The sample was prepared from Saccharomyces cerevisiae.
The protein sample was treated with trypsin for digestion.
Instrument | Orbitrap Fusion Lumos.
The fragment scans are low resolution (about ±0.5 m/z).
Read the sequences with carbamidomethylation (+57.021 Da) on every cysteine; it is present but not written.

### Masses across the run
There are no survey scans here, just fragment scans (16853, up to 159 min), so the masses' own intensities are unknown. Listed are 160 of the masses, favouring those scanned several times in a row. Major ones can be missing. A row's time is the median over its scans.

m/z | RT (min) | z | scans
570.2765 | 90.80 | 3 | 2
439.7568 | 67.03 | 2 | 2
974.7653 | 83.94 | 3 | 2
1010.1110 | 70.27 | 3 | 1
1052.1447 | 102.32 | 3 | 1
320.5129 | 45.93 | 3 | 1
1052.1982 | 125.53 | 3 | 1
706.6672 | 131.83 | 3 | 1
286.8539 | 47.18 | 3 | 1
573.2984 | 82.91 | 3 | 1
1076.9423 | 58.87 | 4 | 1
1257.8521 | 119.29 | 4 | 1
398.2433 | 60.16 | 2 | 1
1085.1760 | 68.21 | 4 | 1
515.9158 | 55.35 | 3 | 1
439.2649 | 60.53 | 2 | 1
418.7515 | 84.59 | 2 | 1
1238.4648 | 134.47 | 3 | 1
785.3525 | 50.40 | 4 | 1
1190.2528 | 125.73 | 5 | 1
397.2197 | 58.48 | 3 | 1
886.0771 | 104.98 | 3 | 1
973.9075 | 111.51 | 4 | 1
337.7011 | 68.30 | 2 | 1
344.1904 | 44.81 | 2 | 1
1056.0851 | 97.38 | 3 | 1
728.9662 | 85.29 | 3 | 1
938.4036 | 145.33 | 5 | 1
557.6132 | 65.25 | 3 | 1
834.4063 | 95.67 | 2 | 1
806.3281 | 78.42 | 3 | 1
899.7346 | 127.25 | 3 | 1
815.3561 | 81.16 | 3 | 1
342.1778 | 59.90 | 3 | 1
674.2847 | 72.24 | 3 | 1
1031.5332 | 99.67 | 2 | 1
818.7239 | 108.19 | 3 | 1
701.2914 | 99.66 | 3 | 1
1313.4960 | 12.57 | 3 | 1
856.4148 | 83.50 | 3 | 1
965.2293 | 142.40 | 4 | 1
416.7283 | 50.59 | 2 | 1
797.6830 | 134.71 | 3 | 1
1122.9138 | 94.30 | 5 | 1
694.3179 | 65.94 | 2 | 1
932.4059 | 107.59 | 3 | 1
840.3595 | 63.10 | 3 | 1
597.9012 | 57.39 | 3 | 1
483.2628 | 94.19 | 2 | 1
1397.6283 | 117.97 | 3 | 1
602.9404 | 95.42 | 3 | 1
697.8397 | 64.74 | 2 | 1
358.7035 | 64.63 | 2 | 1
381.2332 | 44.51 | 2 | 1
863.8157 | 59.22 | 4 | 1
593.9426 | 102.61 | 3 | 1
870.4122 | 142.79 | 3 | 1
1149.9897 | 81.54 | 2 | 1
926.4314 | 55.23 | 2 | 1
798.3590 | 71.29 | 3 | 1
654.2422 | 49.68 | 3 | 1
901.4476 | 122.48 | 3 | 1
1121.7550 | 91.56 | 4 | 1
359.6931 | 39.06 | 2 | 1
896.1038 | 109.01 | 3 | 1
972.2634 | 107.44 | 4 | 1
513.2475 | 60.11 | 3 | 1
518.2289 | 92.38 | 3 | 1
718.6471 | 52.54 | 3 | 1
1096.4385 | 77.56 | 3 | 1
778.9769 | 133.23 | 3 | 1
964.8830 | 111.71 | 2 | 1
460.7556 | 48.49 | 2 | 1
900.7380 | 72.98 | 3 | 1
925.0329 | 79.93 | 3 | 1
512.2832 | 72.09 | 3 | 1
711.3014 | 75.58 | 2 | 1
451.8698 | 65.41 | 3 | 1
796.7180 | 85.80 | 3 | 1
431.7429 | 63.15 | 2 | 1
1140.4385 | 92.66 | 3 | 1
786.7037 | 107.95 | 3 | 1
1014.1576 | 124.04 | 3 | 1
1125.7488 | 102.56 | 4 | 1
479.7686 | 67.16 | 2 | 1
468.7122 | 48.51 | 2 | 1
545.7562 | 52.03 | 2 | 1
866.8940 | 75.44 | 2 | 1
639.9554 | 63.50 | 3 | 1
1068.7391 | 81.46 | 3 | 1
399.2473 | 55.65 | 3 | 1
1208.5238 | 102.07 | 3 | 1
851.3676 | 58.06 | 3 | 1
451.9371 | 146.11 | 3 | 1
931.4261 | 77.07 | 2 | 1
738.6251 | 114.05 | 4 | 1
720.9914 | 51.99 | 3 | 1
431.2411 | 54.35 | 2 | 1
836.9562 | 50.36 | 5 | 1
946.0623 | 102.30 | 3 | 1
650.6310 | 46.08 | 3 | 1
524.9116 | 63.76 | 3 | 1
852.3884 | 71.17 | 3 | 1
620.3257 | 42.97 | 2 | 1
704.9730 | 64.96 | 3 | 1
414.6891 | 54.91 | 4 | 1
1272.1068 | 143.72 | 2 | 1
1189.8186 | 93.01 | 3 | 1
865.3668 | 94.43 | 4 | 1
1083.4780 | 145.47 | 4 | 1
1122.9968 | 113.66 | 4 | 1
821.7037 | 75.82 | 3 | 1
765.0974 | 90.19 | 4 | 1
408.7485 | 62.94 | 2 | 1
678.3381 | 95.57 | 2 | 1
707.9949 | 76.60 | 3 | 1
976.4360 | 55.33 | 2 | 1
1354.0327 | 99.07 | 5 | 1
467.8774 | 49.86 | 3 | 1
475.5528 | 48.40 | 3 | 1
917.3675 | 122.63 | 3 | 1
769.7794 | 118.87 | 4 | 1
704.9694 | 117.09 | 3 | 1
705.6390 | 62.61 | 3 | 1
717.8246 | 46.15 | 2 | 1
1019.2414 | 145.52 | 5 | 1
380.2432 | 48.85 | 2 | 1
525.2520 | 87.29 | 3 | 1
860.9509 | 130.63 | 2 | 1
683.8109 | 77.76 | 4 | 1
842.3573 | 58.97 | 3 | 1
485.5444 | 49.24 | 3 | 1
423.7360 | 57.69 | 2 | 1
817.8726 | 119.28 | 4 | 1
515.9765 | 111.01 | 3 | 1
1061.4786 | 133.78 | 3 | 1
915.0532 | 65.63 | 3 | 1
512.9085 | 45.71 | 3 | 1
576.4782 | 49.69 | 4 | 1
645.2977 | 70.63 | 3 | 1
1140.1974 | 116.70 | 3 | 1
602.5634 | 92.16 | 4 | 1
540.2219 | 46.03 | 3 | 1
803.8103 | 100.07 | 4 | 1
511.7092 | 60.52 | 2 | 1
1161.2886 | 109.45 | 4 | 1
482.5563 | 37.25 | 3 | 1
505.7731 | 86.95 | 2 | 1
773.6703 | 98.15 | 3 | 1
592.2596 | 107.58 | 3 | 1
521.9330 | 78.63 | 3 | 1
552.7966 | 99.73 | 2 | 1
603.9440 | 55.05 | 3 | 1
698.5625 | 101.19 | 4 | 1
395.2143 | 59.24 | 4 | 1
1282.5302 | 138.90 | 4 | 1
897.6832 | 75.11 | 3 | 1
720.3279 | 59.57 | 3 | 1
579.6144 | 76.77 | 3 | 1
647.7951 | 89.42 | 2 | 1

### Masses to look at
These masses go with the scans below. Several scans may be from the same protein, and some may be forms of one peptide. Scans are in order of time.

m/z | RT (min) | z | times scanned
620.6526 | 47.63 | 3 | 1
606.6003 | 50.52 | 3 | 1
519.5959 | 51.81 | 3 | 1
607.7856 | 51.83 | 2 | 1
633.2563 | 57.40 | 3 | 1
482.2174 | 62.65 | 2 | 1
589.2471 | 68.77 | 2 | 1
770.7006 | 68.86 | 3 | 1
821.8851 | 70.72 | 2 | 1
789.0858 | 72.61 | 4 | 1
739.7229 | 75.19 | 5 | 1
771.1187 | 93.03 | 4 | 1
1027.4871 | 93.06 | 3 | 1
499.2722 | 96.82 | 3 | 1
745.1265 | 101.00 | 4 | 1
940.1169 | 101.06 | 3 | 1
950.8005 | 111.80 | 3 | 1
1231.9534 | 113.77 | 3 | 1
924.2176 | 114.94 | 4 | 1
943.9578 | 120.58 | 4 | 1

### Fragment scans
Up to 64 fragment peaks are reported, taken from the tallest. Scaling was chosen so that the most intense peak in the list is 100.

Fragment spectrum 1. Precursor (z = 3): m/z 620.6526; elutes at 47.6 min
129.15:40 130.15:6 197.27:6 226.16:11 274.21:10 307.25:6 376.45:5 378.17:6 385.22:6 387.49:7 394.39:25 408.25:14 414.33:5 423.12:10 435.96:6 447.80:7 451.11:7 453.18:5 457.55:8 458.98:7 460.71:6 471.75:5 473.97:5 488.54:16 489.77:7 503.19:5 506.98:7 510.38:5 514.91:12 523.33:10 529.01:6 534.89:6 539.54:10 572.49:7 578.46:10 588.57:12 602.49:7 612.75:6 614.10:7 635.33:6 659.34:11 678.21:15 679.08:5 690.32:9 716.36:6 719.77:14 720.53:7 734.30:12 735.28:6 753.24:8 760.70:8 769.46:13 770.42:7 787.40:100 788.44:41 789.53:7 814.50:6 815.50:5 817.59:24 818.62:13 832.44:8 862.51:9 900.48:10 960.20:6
Matches:
- KPVT(+79.97)PNDKIPEREEK (99%)
From: Regulatory protein SIR4 (SIR4, P11978)
Matched peaks:
- y5, 690.32
- y6, 787.40
- y6++, 394.39
- y7, 900.48
- y8++, 514.91
- y11++, 678.21
- b2, 226.16
- b7, 832.44
- y1-H2O, 129.15
- y14-H3PO4++, 817.59
- b3-H2O, 307.25
- b4-H3PO4, 408.25
- b7-H3PO4, 734.30
- b8-H3PO4, 862.51
- b9-H3PO4++, 488.54
- b7-H3PO4 13C, 735.28
- y6 13C, 788.44

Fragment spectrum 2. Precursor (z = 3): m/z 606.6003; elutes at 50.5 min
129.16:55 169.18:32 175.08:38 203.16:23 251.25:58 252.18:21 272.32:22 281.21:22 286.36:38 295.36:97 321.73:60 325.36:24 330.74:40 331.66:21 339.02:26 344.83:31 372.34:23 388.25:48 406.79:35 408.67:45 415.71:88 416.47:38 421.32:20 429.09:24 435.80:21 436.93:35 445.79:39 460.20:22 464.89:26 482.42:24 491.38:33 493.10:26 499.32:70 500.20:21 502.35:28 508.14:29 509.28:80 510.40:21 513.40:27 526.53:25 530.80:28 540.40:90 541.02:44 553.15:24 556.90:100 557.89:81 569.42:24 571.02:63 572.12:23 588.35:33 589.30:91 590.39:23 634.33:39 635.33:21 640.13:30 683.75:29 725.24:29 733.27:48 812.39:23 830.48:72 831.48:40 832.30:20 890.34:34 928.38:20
Matches:
- LHHNSVSDPVKS(+79.97)EDSS (60%)
- LHHNSVSDPVKSEDS(+79.97)S (35%)
From: Negative cofactor 2 complex subunit beta (NCB2, Q92317)
Matched peaks for the first candidate:
- y8, 928.38
- y8++, 464.89
- b2, 251.25
- b3, 388.25
- b4, 502.35
- b5, 589.30
- b5++, 295.36
- b6++, 344.83
- b8, 890.34
- b8++, 445.79
- y6-H3PO4, 634.33
- y9-H2O++, 513.40
- y4 or b8-H2O++, 436.93
- b5 13C, 590.39
- y6-H3PO4 13C, 635.33

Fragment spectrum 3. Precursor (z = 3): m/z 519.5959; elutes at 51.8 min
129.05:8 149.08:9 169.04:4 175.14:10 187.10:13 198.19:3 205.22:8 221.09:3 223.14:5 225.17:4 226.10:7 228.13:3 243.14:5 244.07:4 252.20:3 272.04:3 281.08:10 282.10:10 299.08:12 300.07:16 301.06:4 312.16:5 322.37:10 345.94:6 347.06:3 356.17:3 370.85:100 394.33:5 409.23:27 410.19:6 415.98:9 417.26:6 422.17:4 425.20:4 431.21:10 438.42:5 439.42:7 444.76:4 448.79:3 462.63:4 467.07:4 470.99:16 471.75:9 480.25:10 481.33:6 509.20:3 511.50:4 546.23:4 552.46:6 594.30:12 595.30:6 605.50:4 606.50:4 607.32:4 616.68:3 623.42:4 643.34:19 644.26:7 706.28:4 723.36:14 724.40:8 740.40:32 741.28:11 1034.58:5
Matches:
- INKS(+79.97)PTIENAPHR (95%)
From: Uncharacterized transcriptional regulatory protein YLL054C (YLL054C, Q12244)
Matched peaks:
- y1, 175.14
- y3, 409.23
- y3++, 205.22
- y4, 480.25
- y5, 594.30
- y6, 723.36
- y9, 1034.58
- b2, 228.13
- b3, 356.17
- y6-NH3, 706.28
- y10-H3PO4++, 552.46
- b4-H3PO4, 425.20
- y3 13C, 410.19
- y5 13C, 595.30
- y6 13C, 724.40

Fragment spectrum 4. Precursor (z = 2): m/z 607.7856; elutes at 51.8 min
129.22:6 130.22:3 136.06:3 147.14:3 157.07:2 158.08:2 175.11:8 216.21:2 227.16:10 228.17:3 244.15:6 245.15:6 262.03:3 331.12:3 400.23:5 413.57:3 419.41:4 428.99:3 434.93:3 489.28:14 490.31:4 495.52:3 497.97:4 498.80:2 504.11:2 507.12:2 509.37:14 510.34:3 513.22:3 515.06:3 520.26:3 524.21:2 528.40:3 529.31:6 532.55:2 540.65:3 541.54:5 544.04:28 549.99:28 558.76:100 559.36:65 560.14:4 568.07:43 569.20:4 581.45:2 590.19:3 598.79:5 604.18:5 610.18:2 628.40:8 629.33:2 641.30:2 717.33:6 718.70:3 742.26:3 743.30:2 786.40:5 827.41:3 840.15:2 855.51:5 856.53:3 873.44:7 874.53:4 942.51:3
Matches:
- SRSS(+79.97)IDNISR (95%)
From: Sphingoid long chain base kinase 5 (LCB5, Q06147)
Matched peaks:
- y1, 175.11
- y4, 489.28
- y6, 717.33
- b3, 331.12
- y1-H2O, 157.07
- y7-H3PO4, 786.40
- y8-H3PO4, 873.44
- b2-NH3, 227.16
- b4-H3PO4, 400.23
- b5-H3PO4, 513.22
- b6-H3PO4, 628.40
- b7-H3PO4, 742.26
- b8-H3PO4, 855.51
- b9-H3PO4, 942.51
- a2, 216.21
- precursor-H3PO4++, 558.76
- y4 13C, 490.31
- b6-H3PO4 13C, 629.33
- b8-H3PO4 13C, 856.53
- y8-H3PO4 13C, 874.53

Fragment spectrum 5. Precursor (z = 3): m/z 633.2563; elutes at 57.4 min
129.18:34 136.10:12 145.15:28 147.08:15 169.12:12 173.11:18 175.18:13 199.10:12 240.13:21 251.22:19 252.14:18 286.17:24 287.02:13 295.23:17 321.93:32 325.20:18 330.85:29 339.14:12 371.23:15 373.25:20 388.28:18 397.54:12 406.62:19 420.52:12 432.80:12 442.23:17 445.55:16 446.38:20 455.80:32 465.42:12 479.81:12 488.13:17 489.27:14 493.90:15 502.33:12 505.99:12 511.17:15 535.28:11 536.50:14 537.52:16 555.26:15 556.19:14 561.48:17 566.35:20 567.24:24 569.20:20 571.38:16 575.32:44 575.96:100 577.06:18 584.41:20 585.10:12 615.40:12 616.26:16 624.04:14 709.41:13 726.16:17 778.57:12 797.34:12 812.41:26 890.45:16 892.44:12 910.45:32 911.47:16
Matches:
- LHHNSVSDPVKS(+79.97)EDS(+79.97)S (70%)
- LHHNSVSDPVKSEDS(+79.97)S(+79.97) (15%)
- LHHNSVSDPVKS(+79.97)EDSS(+79.97) (5%)
From: Negative cofactor 2 complex subunit beta (NCB2, Q92317)
Matched peaks for the first candidate:
- y6, 812.41
- b2, 251.22
- b4, 502.33
- b5++, 295.23
- b8, 890.45
- y2-H3PO4, 175.18
- y8-H3PO4, 910.45
- y8-H3PO4++, 455.80
- b5-H2O, 571.38
- y3 or b3, 388.28

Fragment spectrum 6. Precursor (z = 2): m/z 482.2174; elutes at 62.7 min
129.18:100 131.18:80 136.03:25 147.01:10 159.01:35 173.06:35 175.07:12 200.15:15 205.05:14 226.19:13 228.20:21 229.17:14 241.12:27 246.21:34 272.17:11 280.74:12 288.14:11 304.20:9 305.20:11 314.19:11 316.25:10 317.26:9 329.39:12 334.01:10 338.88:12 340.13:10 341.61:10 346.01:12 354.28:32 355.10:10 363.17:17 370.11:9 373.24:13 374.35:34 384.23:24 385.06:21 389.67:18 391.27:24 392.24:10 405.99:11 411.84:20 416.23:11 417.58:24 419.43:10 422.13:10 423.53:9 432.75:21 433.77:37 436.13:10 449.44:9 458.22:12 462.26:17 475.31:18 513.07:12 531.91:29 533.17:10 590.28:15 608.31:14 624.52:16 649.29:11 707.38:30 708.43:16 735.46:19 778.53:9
Matches:
- SAS(+79.97)YTGAKV (95%)
From: Trehalose-phosphatase (TPS2, P31688)
Matched peaks:
- y2, 246.21
- y4, 374.35
- y5, 475.31
- b2, 159.01
- b5, 590.28
- y7-H3PO4, 707.38
- y7-H3PO4++, 354.28
- y8-H3PO4, 778.53
- b4-H3PO4, 391.27
- a2, 131.18
- b3-H3PO4 or y2-H2O, 228.20
- imm(Y), 136.03
- y7-H3PO4 13C, 708.43

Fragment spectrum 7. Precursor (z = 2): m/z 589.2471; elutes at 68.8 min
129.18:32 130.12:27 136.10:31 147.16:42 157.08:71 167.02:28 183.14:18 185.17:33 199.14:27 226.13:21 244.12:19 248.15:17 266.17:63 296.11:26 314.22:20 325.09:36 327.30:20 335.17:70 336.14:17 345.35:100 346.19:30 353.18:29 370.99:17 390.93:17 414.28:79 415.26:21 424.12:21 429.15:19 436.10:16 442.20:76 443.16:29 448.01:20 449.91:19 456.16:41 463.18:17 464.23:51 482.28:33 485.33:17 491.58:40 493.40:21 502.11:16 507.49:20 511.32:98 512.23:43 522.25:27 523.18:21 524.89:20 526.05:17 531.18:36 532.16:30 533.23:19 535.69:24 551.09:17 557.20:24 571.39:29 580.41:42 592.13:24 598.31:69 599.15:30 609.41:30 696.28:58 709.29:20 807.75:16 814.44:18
Matches:
- (-17.03)-QGPSESPS(+79.97)PTK (98%)
From: Factor arrest protein 8 (FAR8, Q05040)
Matched peaks:
- y1, 147.16
- y3, 345.35
- y5, 609.41
- y6, 696.28
- b3, 266.17
- b4, 353.18
- b5, 482.28
- y1-H2O, 129.18
- y4-H3PO4, 414.28
- y5-H3PO4, 511.32
- y6-H3PO4, 598.31
- y8-H3PO4, 814.44
- b4-H2O, 335.17
- b5-H2O, 464.23
- b3-H2O or y2, 248.15
- precursor-H2O++, 580.41
- y4-H3PO4 13C, 415.26
- y6-H3PO4 13C, 599.15

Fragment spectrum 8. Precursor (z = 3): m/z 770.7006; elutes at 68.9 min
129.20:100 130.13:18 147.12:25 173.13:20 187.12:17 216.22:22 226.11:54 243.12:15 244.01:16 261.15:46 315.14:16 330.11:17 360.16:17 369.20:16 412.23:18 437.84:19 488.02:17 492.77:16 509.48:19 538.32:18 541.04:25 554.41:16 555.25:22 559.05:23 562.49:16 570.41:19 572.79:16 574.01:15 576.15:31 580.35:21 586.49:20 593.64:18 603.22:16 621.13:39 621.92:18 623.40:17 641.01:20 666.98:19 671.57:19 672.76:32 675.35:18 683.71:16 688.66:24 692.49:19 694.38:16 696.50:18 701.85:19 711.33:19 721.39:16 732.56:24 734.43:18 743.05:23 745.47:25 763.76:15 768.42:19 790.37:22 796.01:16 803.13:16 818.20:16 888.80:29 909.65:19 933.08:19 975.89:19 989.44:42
Matches:
- LS(+79.97)KTSVQEDDHTNVVSEVNK with an M+1 precursor (45%)
- LSKT(+79.97)SVQEDDHTNVVSEVNK with an M+1 precursor (30%)
- LSKTS(+79.97)VQEDDHTNVVSEVNK with an M+1 precursor (20%)
From: RNA exonuclease 1 (RNH70, P53331)
Matched peaks for the first candidate:
- y1, 147.12
- y2, 261.15
- y3, 360.16
- y5, 576.15
- y6, 675.35
- y9, 989.44
- y11++, 621.13
- b6, 696.50
- b12++, 711.33
- b13++, 768.42
- y1-H2O, 129.20
- y2-H2O, 243.12
- b4-H3PO4, 412.23
- b18-H3PO4++ or b17++, 975.89

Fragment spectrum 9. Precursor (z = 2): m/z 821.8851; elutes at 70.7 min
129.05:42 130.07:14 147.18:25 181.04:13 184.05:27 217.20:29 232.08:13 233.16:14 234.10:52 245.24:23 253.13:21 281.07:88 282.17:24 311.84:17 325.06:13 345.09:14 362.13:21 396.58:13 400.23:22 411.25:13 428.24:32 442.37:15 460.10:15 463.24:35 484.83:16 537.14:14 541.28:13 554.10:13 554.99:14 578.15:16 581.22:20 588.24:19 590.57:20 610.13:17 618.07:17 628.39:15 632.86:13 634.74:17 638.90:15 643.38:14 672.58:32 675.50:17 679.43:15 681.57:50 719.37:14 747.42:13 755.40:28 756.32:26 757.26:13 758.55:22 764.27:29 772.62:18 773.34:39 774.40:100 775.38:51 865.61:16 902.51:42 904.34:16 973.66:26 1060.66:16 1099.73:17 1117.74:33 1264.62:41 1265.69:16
Matches:
- S(+79.97)NPFGSAKPVDTQSK (99%)
From: Protein PSP2 (PSP2, P50109)
Matched peaks:
- y1, 147.18
- y2, 234.10
- y4, 463.24
- y5, 578.15
- y7, 774.40
- y8, 902.51
- y9, 973.66
- y10, 1060.66
- y11, 1117.74
- y12, 1264.62
- y13++, 681.57
- y1-H2O, 129.05
- y2-NH3, 217.20
- y3-NH3, 345.09
- y13-H2O++, 672.58
- b2-H3PO4, 184.05
- b3-H3PO4, 281.07
- b4-H3PO4, 428.24
- b7-H3PO4, 643.38
- y3 or b3-NH3, 362.13
- precursor-H3PO4++, 773.34
- y7 13C, 775.38
- y12 13C, 1265.69

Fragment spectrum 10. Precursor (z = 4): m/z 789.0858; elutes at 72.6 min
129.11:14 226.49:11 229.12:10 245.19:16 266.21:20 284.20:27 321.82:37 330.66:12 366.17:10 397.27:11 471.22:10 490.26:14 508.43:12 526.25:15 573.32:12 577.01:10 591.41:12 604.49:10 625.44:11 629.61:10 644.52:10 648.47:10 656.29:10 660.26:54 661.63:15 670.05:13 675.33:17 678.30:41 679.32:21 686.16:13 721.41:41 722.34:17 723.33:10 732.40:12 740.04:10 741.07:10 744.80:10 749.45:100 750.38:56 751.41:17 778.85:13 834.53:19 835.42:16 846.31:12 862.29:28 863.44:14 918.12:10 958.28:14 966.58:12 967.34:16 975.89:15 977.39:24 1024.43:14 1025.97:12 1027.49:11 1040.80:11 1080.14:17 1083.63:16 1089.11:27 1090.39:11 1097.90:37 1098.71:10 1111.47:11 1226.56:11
Matches:
- RVFSTSAIDEDN(+0.98)ENEHQDDT(+79.97)EDQIHK (65%)
- RVFSTSAIDEDNEN(+0.98)EHQDDT(+79.97)EDQIHK (20%)
- none of these (15%)
From: Sterol esterase TGL1 (TGL1, P34163)
Matched peaks for the first candidate:
- y2, 284.20
- y3, 397.27
- y16++, 1024.43
- y17++, 1089.11
- b4, 490.26
- b5, 591.41
- b6, 678.30
- b7, 749.45
- b8, 862.29
- b9, 977.39
- y2-H2O, 266.21
- y18-H3PO4++, 1097.90
- b5-H2O, 573.32
- b6-H2O, 660.26
- a7, 721.41
- b6 13C, 679.32
- b7 13C, 750.38
- b8 13C, 863.44

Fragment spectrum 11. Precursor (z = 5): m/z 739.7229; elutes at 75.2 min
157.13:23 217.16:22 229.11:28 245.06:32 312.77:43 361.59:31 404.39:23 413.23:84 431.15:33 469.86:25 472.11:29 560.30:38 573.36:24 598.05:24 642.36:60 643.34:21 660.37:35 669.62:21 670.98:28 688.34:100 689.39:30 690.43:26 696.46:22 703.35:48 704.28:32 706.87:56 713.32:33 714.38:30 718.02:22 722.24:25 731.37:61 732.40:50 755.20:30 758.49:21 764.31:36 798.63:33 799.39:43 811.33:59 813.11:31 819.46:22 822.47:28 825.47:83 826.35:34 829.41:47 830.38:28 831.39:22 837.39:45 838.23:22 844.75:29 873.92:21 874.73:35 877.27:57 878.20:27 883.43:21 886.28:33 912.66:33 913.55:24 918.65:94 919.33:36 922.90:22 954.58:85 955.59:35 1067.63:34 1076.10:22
Matches:
- RVFS(+79.97)TSAIDEDNENEHQDDTEDQ(+0.98)IHKEQQR (90%)
From: Sterol esterase TGL1 (TGL1, P34163)
Matched peaks:
- y3, 431.15
- y4, 560.30
- y5, 688.34
- y6, 825.47
- y7++, 469.86
- y8, 1067.63
- y11++, 706.87
- y15++, 954.58
- y17++, 1076.10
- y20+++, 837.39
- y22+++, 918.65
- b6, 758.49
- b7, 829.41
- y1-H2O, 157.13
- b5-H3PO4, 573.36
- b6-H3PO4, 660.37
- b7-H3PO4, 731.37
- b7-H2O, 811.33
- y3-H2O or y6++, 413.23
- y5 13C, 689.39
- y6 13C, 826.35
- b7 13C, 830.38

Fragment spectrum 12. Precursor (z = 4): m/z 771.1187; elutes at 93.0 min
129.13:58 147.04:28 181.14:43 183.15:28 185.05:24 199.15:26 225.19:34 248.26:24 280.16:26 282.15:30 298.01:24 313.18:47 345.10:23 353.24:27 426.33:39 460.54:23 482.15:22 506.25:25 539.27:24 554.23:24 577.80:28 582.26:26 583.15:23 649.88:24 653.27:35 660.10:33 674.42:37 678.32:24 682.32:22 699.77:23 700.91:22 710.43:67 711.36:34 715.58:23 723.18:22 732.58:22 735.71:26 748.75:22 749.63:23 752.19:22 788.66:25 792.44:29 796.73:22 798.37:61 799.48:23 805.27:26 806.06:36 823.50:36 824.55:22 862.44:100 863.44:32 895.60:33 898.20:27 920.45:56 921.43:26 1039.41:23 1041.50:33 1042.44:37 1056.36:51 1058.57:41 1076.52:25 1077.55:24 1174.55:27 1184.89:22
Matches:
- HSQEQNSSSAKPSQIPTVSS(+79.97)PLGFEETK with an M+1 precursor (65%)
- HSQEQNSSSAKPSQIPTVS(+79.97)SPLGFEETK with an M+1 precursor (25%)
- HSQEQNSSSAKPSQIPT(+79.97)VSSPLGFEETK with an M+1 precursor (5%)
From: Regulatory protein SIR4 (SIR4, P11978)
Matched peaks for the first candidate:
- y1, 147.04
- y2, 248.26
- y4, 506.25
- y5, 653.27
- y6, 710.43
- y7, 823.50
- y8, 920.45
- y10, 1174.55
- y19+++, 699.77
- b2, 225.19
- b3, 353.24
- b4, 482.15
- b8, 898.20
- b10, 1056.36
- b14++, 748.75
- y1-H2O, 129.13
- y10-H3PO4, 1076.52
- b17-H2O++, 895.60
- a5, 582.26
- b15++ or y7-H2O, 805.27
- y6 13C, 711.36
- y7 13C, 824.55
- y8 13C, 921.43

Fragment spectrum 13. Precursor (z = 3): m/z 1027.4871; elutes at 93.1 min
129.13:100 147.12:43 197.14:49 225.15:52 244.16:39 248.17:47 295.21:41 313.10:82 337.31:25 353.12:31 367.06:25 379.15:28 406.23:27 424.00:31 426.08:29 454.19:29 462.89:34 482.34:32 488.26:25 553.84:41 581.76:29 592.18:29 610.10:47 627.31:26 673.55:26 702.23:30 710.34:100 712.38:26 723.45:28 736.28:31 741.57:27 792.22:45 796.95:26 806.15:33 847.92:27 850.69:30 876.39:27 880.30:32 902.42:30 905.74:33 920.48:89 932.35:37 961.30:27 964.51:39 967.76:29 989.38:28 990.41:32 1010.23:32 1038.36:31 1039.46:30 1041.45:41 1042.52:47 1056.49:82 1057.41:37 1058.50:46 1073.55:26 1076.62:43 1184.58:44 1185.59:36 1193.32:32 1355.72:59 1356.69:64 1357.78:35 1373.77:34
Matches:
- HSQEQNSSSAKPSQIPTVSS(+79.97)PLGFEETK (85%)
- HSQEQNSSSAKPSQIPTVS(+79.97)SPLGFEETK (10%)
From: Regulatory protein SIR4 (SIR4, P11978)
Matched peaks for the first candidate:
- y1, 147.12
- y2, 248.17
- y6, 710.34
- y8, 920.48
- b2, 225.15
- b3, 353.12
- b4, 482.34
- b7++, 406.23
- b10, 1056.49
- b11, 1184.58
- y1-H2O, 129.13
- y4-H2O, 488.26
- y10-H3PO4, 1076.62
- y13-H3PO4, 1373.77
- y15-H2O++, 847.92
- b5-H2O, 592.18
- a2, 197.14
- a4, 454.19
- b25+++ or y8-H2O, 902.42
- y9-H3PO4 or b19-NH3++, 989.38
- b10 13C, 1057.41
- b11 13C, 1185.59

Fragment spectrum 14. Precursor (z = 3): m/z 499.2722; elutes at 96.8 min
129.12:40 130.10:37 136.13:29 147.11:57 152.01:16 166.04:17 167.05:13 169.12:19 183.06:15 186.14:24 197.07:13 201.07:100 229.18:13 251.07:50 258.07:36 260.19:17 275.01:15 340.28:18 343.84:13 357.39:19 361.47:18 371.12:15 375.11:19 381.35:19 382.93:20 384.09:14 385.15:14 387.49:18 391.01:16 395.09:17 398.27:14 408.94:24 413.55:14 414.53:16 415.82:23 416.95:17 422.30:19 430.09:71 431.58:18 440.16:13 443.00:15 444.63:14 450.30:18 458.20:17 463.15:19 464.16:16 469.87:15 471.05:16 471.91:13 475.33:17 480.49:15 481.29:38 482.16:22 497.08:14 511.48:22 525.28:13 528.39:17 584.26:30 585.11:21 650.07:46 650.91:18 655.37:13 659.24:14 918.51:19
Matches:
- VNS(+79.97)SSTIRLPTLK (55%)
- VNSS(+79.97)STIRLPTLK (25%)
- VNSSS(+79.97)TIRLPTLK (10%)
- VNSSST(+79.97)IRLPTLK (5%)
From: Chromatin structure-remodeling complex subunit RSC1 (RSC1, P53236)
Matched peaks for the first candidate:
- y1, 147.11
- y2, 260.19
- y4, 458.20
- y1-H2O, 129.12
- y12-H3PO4++, 650.07
- b2-NH3, 197.07
- a2, 186.14

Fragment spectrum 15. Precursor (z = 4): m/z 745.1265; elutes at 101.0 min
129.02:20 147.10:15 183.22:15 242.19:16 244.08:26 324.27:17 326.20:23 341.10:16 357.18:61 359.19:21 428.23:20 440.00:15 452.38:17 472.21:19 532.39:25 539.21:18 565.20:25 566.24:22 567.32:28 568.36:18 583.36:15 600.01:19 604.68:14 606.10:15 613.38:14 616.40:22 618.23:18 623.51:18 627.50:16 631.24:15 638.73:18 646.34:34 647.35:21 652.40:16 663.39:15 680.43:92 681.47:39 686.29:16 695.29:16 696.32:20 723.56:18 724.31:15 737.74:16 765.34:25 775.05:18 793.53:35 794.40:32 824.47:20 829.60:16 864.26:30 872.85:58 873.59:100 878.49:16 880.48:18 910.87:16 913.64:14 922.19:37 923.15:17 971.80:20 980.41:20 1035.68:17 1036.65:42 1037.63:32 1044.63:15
Matches:
- KIDPIIIQDVPTTGHEDELTVHS(+79.97)PDK (70%)
- KIDPIIIQDVPTTGHEDELT(+79.97)VHSPDK (25%)
From: Inner kinetochore subunit CNN1 (CNN1, P43618)
Matched peaks for the first candidate:
- y1, 147.10
- y3, 359.19
- y15++, 873.59
- y16++, 922.19
- b2, 242.19
- b3, 357.18
- b5, 567.32
- b6, 680.43
- b7, 793.53
- b9, 1036.65
- y2-H2O, 244.08
- y4-H3PO4, 428.23
- y5-H3PO4, 565.20
- y7-H3PO4, 765.34
- y8-H3PO4, 878.49
- y15-H3PO4++, 824.47
- a6, 652.40
- b6-NH3 or y5, 663.39
- b6 13C, 681.47
- b9 13C, 1037.63

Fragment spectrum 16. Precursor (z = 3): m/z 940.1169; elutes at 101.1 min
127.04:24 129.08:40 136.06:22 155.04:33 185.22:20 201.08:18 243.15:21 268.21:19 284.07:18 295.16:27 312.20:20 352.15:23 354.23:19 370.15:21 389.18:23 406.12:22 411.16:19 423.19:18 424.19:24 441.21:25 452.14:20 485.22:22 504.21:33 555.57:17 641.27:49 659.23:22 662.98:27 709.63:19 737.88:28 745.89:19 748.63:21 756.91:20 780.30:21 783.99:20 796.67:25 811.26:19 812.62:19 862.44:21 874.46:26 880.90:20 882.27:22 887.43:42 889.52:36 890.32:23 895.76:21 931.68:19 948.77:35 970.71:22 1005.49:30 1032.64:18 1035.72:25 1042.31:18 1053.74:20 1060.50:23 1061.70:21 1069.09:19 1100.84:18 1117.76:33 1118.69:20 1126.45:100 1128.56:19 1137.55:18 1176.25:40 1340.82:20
Matches:
- GPNTVNQLESLNS(+79.97)REAGSELHDLEK with an M+1 precursor (50%)
- GPNTVNQLESLNSREAGS(+79.97)ELHDLEK with an M+1 precursor (40%)
- GPNTVNQLES(+79.97)LNSREAGSELHDLEK with an M+1 precursor (5%)
From: Factor arrest protein 8 (FAR8, Q05040)
Matched peaks for the first candidate:
- y3, 389.18
- y4, 504.21
- y5, 641.27
- y14+++, 555.57
- y15++, 889.52
- y19++, 1117.76
- y19+++, 745.89
- b2, 155.04
- b4, 370.15
- b16++, 895.76
- b19++, 1032.64
- y1-H2O, 129.08
- y18-H3PO4++, 1005.49
- y19-H3PO4++, 1069.09
- b4-H2O, 352.15
- b5-NH3, 452.14
- a2, 127.04
- a5, 441.21
- y14-H3PO4++ or y20+++, 783.99

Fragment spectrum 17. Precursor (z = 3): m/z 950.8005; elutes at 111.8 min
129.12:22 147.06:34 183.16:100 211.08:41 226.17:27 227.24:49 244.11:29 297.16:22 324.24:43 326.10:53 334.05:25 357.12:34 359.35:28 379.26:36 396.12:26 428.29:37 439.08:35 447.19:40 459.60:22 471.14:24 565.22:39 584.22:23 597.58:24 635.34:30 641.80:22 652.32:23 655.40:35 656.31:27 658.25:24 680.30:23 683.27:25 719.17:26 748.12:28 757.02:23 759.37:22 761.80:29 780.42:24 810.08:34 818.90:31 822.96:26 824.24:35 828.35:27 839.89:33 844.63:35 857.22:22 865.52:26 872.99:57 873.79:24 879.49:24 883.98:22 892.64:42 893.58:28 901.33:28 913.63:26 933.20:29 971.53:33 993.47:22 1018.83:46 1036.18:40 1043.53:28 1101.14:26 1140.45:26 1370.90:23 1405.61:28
Matches:
- IDPIIIQDVPTTGHEDELTVHS(+79.97)PDK with an M+1 precursor (80%)
- none of these (20%)
From: Inner kinetochore subunit CNN1 (CNN1, P43618), if the peptide is right
Matched peaks:
- y1, 147.06
- y3, 359.35
- y14++, 822.96
- y17++, 971.53
- b3, 326.10
- b4, 439.08
- y1-H2O, 129.12
- y2-H2O, 244.11
- y4-H3PO4, 428.29
- y5-H3PO4, 565.22
- y20-H2O++, 1140.45
- b2-H2O, 211.08

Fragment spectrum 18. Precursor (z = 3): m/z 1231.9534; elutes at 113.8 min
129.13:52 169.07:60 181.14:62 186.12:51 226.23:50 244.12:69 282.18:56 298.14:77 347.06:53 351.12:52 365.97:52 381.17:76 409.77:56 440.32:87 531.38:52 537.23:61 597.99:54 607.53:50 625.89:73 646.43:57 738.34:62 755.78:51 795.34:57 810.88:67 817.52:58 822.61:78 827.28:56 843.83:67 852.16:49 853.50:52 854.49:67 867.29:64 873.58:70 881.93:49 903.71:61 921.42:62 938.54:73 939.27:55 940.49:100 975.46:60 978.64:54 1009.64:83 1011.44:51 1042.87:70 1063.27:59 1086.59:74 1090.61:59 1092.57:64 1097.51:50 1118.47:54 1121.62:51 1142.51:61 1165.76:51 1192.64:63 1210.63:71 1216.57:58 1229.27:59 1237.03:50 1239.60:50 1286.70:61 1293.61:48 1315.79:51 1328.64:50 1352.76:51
Matches:
- NSPAFPTHSASITPQPLAS(+79.97)PTPVVNYANITSAHPK with an M+1 precursor (50%)
- NSPAFPTHSASIT(+79.97)PQPLASPTPVVNYANITSAHPK with an M+1 precursor (15%)
- NSPAFPTHSASITPQPLASPT(+79.97)PVVNYANITSAHPK with an M+1 precursor (15%)
- none of these (20%)
From: Chromatin structure-remodeling complex subunit RSC1 (RSC1, P53236), if the peptide is right
Matched peaks for the first candidate:
- y2, 244.12
- y3, 381.17
- y8, 867.29
- b9, 939.27
- b11, 1097.51
- b12, 1210.63
- b16++, 817.52
- b24++, 1239.60
- y9 or y17++, 938.54

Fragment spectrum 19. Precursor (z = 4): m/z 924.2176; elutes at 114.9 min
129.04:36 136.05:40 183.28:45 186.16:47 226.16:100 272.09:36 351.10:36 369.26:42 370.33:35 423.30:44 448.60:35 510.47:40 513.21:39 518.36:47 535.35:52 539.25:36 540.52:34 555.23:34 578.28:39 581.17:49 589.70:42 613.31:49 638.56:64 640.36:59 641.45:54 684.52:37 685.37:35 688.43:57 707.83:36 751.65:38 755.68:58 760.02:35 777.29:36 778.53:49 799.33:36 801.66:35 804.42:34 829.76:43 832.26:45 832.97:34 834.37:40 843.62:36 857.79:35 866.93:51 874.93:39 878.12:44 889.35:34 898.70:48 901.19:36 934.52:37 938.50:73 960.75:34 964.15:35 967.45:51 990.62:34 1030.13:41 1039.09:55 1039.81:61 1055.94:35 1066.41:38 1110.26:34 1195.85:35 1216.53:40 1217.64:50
Matches:
- NS(+79.97)PAFPTHSASITPQPLASPTPVVNYANITSAHPK with an M+1 precursor (35%)
- NSPAFPTHS(+79.97)ASITPQPLASPTPVVNYANITSAHPK with an M+1 precursor (20%)
- NSPAFPT(+79.97)HSASITPQPLASPTPVVNYANITSAHPK with an M+1 precursor (15%)
- NSPAFPTHSAS(+79.97)ITPQPLASPTPVVNYANITSAHPK with an M+1 precursor (15%)
- none of these (15%)
From: Chromatin structure-remodeling complex subunit RSC1 (RSC1, P53236)
Matched peaks for the first candidate:
- y5, 539.25
- y6, 640.36
- y9, 938.50
- y17++, 898.70
- y19++, 990.62
- y20++, 1039.09
- b9++, 510.47
- b8-H3PO4, 834.37
- a3, 351.10
- imm(Y), 136.05

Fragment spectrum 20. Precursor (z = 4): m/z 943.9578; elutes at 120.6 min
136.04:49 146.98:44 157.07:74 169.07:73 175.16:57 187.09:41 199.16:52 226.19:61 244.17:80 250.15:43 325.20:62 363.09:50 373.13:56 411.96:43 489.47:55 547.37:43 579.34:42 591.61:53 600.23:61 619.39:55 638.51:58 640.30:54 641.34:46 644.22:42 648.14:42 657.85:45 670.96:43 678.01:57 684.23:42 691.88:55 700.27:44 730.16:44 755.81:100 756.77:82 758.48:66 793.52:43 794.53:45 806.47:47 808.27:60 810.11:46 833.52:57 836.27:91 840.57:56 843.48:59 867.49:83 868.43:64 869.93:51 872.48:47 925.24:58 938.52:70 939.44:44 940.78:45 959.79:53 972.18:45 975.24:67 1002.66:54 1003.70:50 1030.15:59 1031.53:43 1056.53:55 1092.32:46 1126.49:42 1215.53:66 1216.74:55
Matches:
- NS(+79.97)PAFPTHSASITPQPLAS(+79.97)PTPVVNYANITSAHPK (40%)
- NSPAFPTHSAS(+79.97)ITPQPLAS(+79.97)PTPVVNYANITSAHPK (10%)
- NSPAFPTHSASIT(+79.97)PQPLAS(+79.97)PTPVVNYANITSAHPK (10%)
- none of these (40%)
From: Chromatin structure-remodeling complex subunit RSC1 (RSC1, P53236), if the peptide is right
Matched peaks for the first candidate:
- y1, 146.98
- y2, 244.17
- y6, 640.30
- y8, 867.49
- y9, 938.52
- y11, 1215.53
- imm(Y), 136.04
- y9 13C, 939.44

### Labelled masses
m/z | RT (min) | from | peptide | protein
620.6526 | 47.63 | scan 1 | KPVT(+79.97)PNDKIPEREEK | SIR4
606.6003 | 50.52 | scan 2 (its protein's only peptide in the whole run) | LHHNSVSDPVKS(+79.97)EDSS (site uncertain) | NCB2 (rests on one peptide)
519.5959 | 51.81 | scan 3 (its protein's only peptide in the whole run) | INKS(+79.97)PTIENAPHR | YLL054C (rests on one peptide)
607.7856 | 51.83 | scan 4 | SRSS(+79.97)IDNISR | LCB5
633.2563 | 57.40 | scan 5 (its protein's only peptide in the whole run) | LHHNSVSDPVKS(+79.97)EDS(+79.97)S (site uncertain) | NCB2 (rests on one peptide)
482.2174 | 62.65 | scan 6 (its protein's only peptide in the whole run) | SAS(+79.97)YTGAKV | TPS2 (rests on one peptide)
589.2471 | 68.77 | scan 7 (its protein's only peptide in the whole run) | (-17.03)-QGPSESPS(+79.97)PTK | FAR8 (rests on one peptide)
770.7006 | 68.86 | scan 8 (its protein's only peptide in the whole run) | LS(+79.97)KTSVQEDDHTNVVSEVNK with an M+1 precursor (site uncertain) | RNH70 (rests on one peptide)
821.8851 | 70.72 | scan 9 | S(+79.97)NPFGSAKPVDTQSK | PSP2
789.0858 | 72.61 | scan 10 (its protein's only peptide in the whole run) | RVFSTSAIDEDN(+0.98)ENEHQDDT(+79.97)EDQIHK (uncertain) | TGL1 (rests on one peptide)
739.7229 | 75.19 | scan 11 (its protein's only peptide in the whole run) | RVFS(+79.97)TSAIDEDNENEHQDDTEDQ(+0.98)IHKEQQR | TGL1 (rests on one peptide)
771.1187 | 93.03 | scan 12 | HSQEQNSSSAKPSQIPTVSS(+79.97)PLGFEETK with an M+1 precursor (site uncertain) | SIR4
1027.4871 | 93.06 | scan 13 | HSQEQNSSSAKPSQIPTVSS(+79.97)PLGFEETK (site uncertain) | SIR4
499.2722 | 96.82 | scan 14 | VNS(+79.97)SSTIRLPTLK (site uncertain) | RSC1
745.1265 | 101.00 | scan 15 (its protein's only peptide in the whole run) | KIDPIIIQDVPTTGHEDELTVHS(+79.97)PDK (site uncertain) | CNN1 (rests on one peptide)
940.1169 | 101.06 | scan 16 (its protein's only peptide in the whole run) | GPNTVNQLESLNS(+79.97)REAGSELHDLEK with an M+1 precursor (site uncertain) | FAR8 (rests on one peptide)
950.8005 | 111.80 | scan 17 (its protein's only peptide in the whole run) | IDPIIIQDVPTTGHEDELTVHS(+79.97)PDK with an M+1 precursor (uncertain) | CNN1, if the peptide is right (rests on one peptide)
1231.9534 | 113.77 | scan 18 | NSPAFPTHSASITPQPLAS(+79.97)PTPVVNYANITSAHPK with an M+1 precursor (only a guess) | RSC1, if the peptide is right
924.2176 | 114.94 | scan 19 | NS(+79.97)PAFPTHSASITPQPLASPTPVVNYANITSAHPK with an M+1 precursor (site uncertain) | RSC1
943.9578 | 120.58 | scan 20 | NS(+79.97)PAFPTHSASITPQPLAS(+79.97)PTPVVNYANITSAHPK (only a guess) | RSC1, if the peptide is right

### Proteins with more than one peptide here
- Scans 1, 12 and 13: 2 peptides of Regulatory protein SIR4 (SIR4, P11978). These scans cover residues 19-33 and 913-940 of its 1358 residues.
- Scans 7 and 16: 2 peptides of Factor arrest protein 8 (FAR8, Q05040). These scans cover residues 103-127 and 160-170 of its 523 residues.
- Scans 10 and 11: 2 peptides of Sterol esterase TGL1 (TGL1, P34163). These scans cover residues 489-518 of its 548 residues.
- Scans 14 and 19: 2 peptides of Chromatin structure-remodeling complex subunit RSC1 (RSC1, P53236). These scans cover residues 188-222 and 605-617 of its 928 residues. Scans 18 and 20 may belong here too.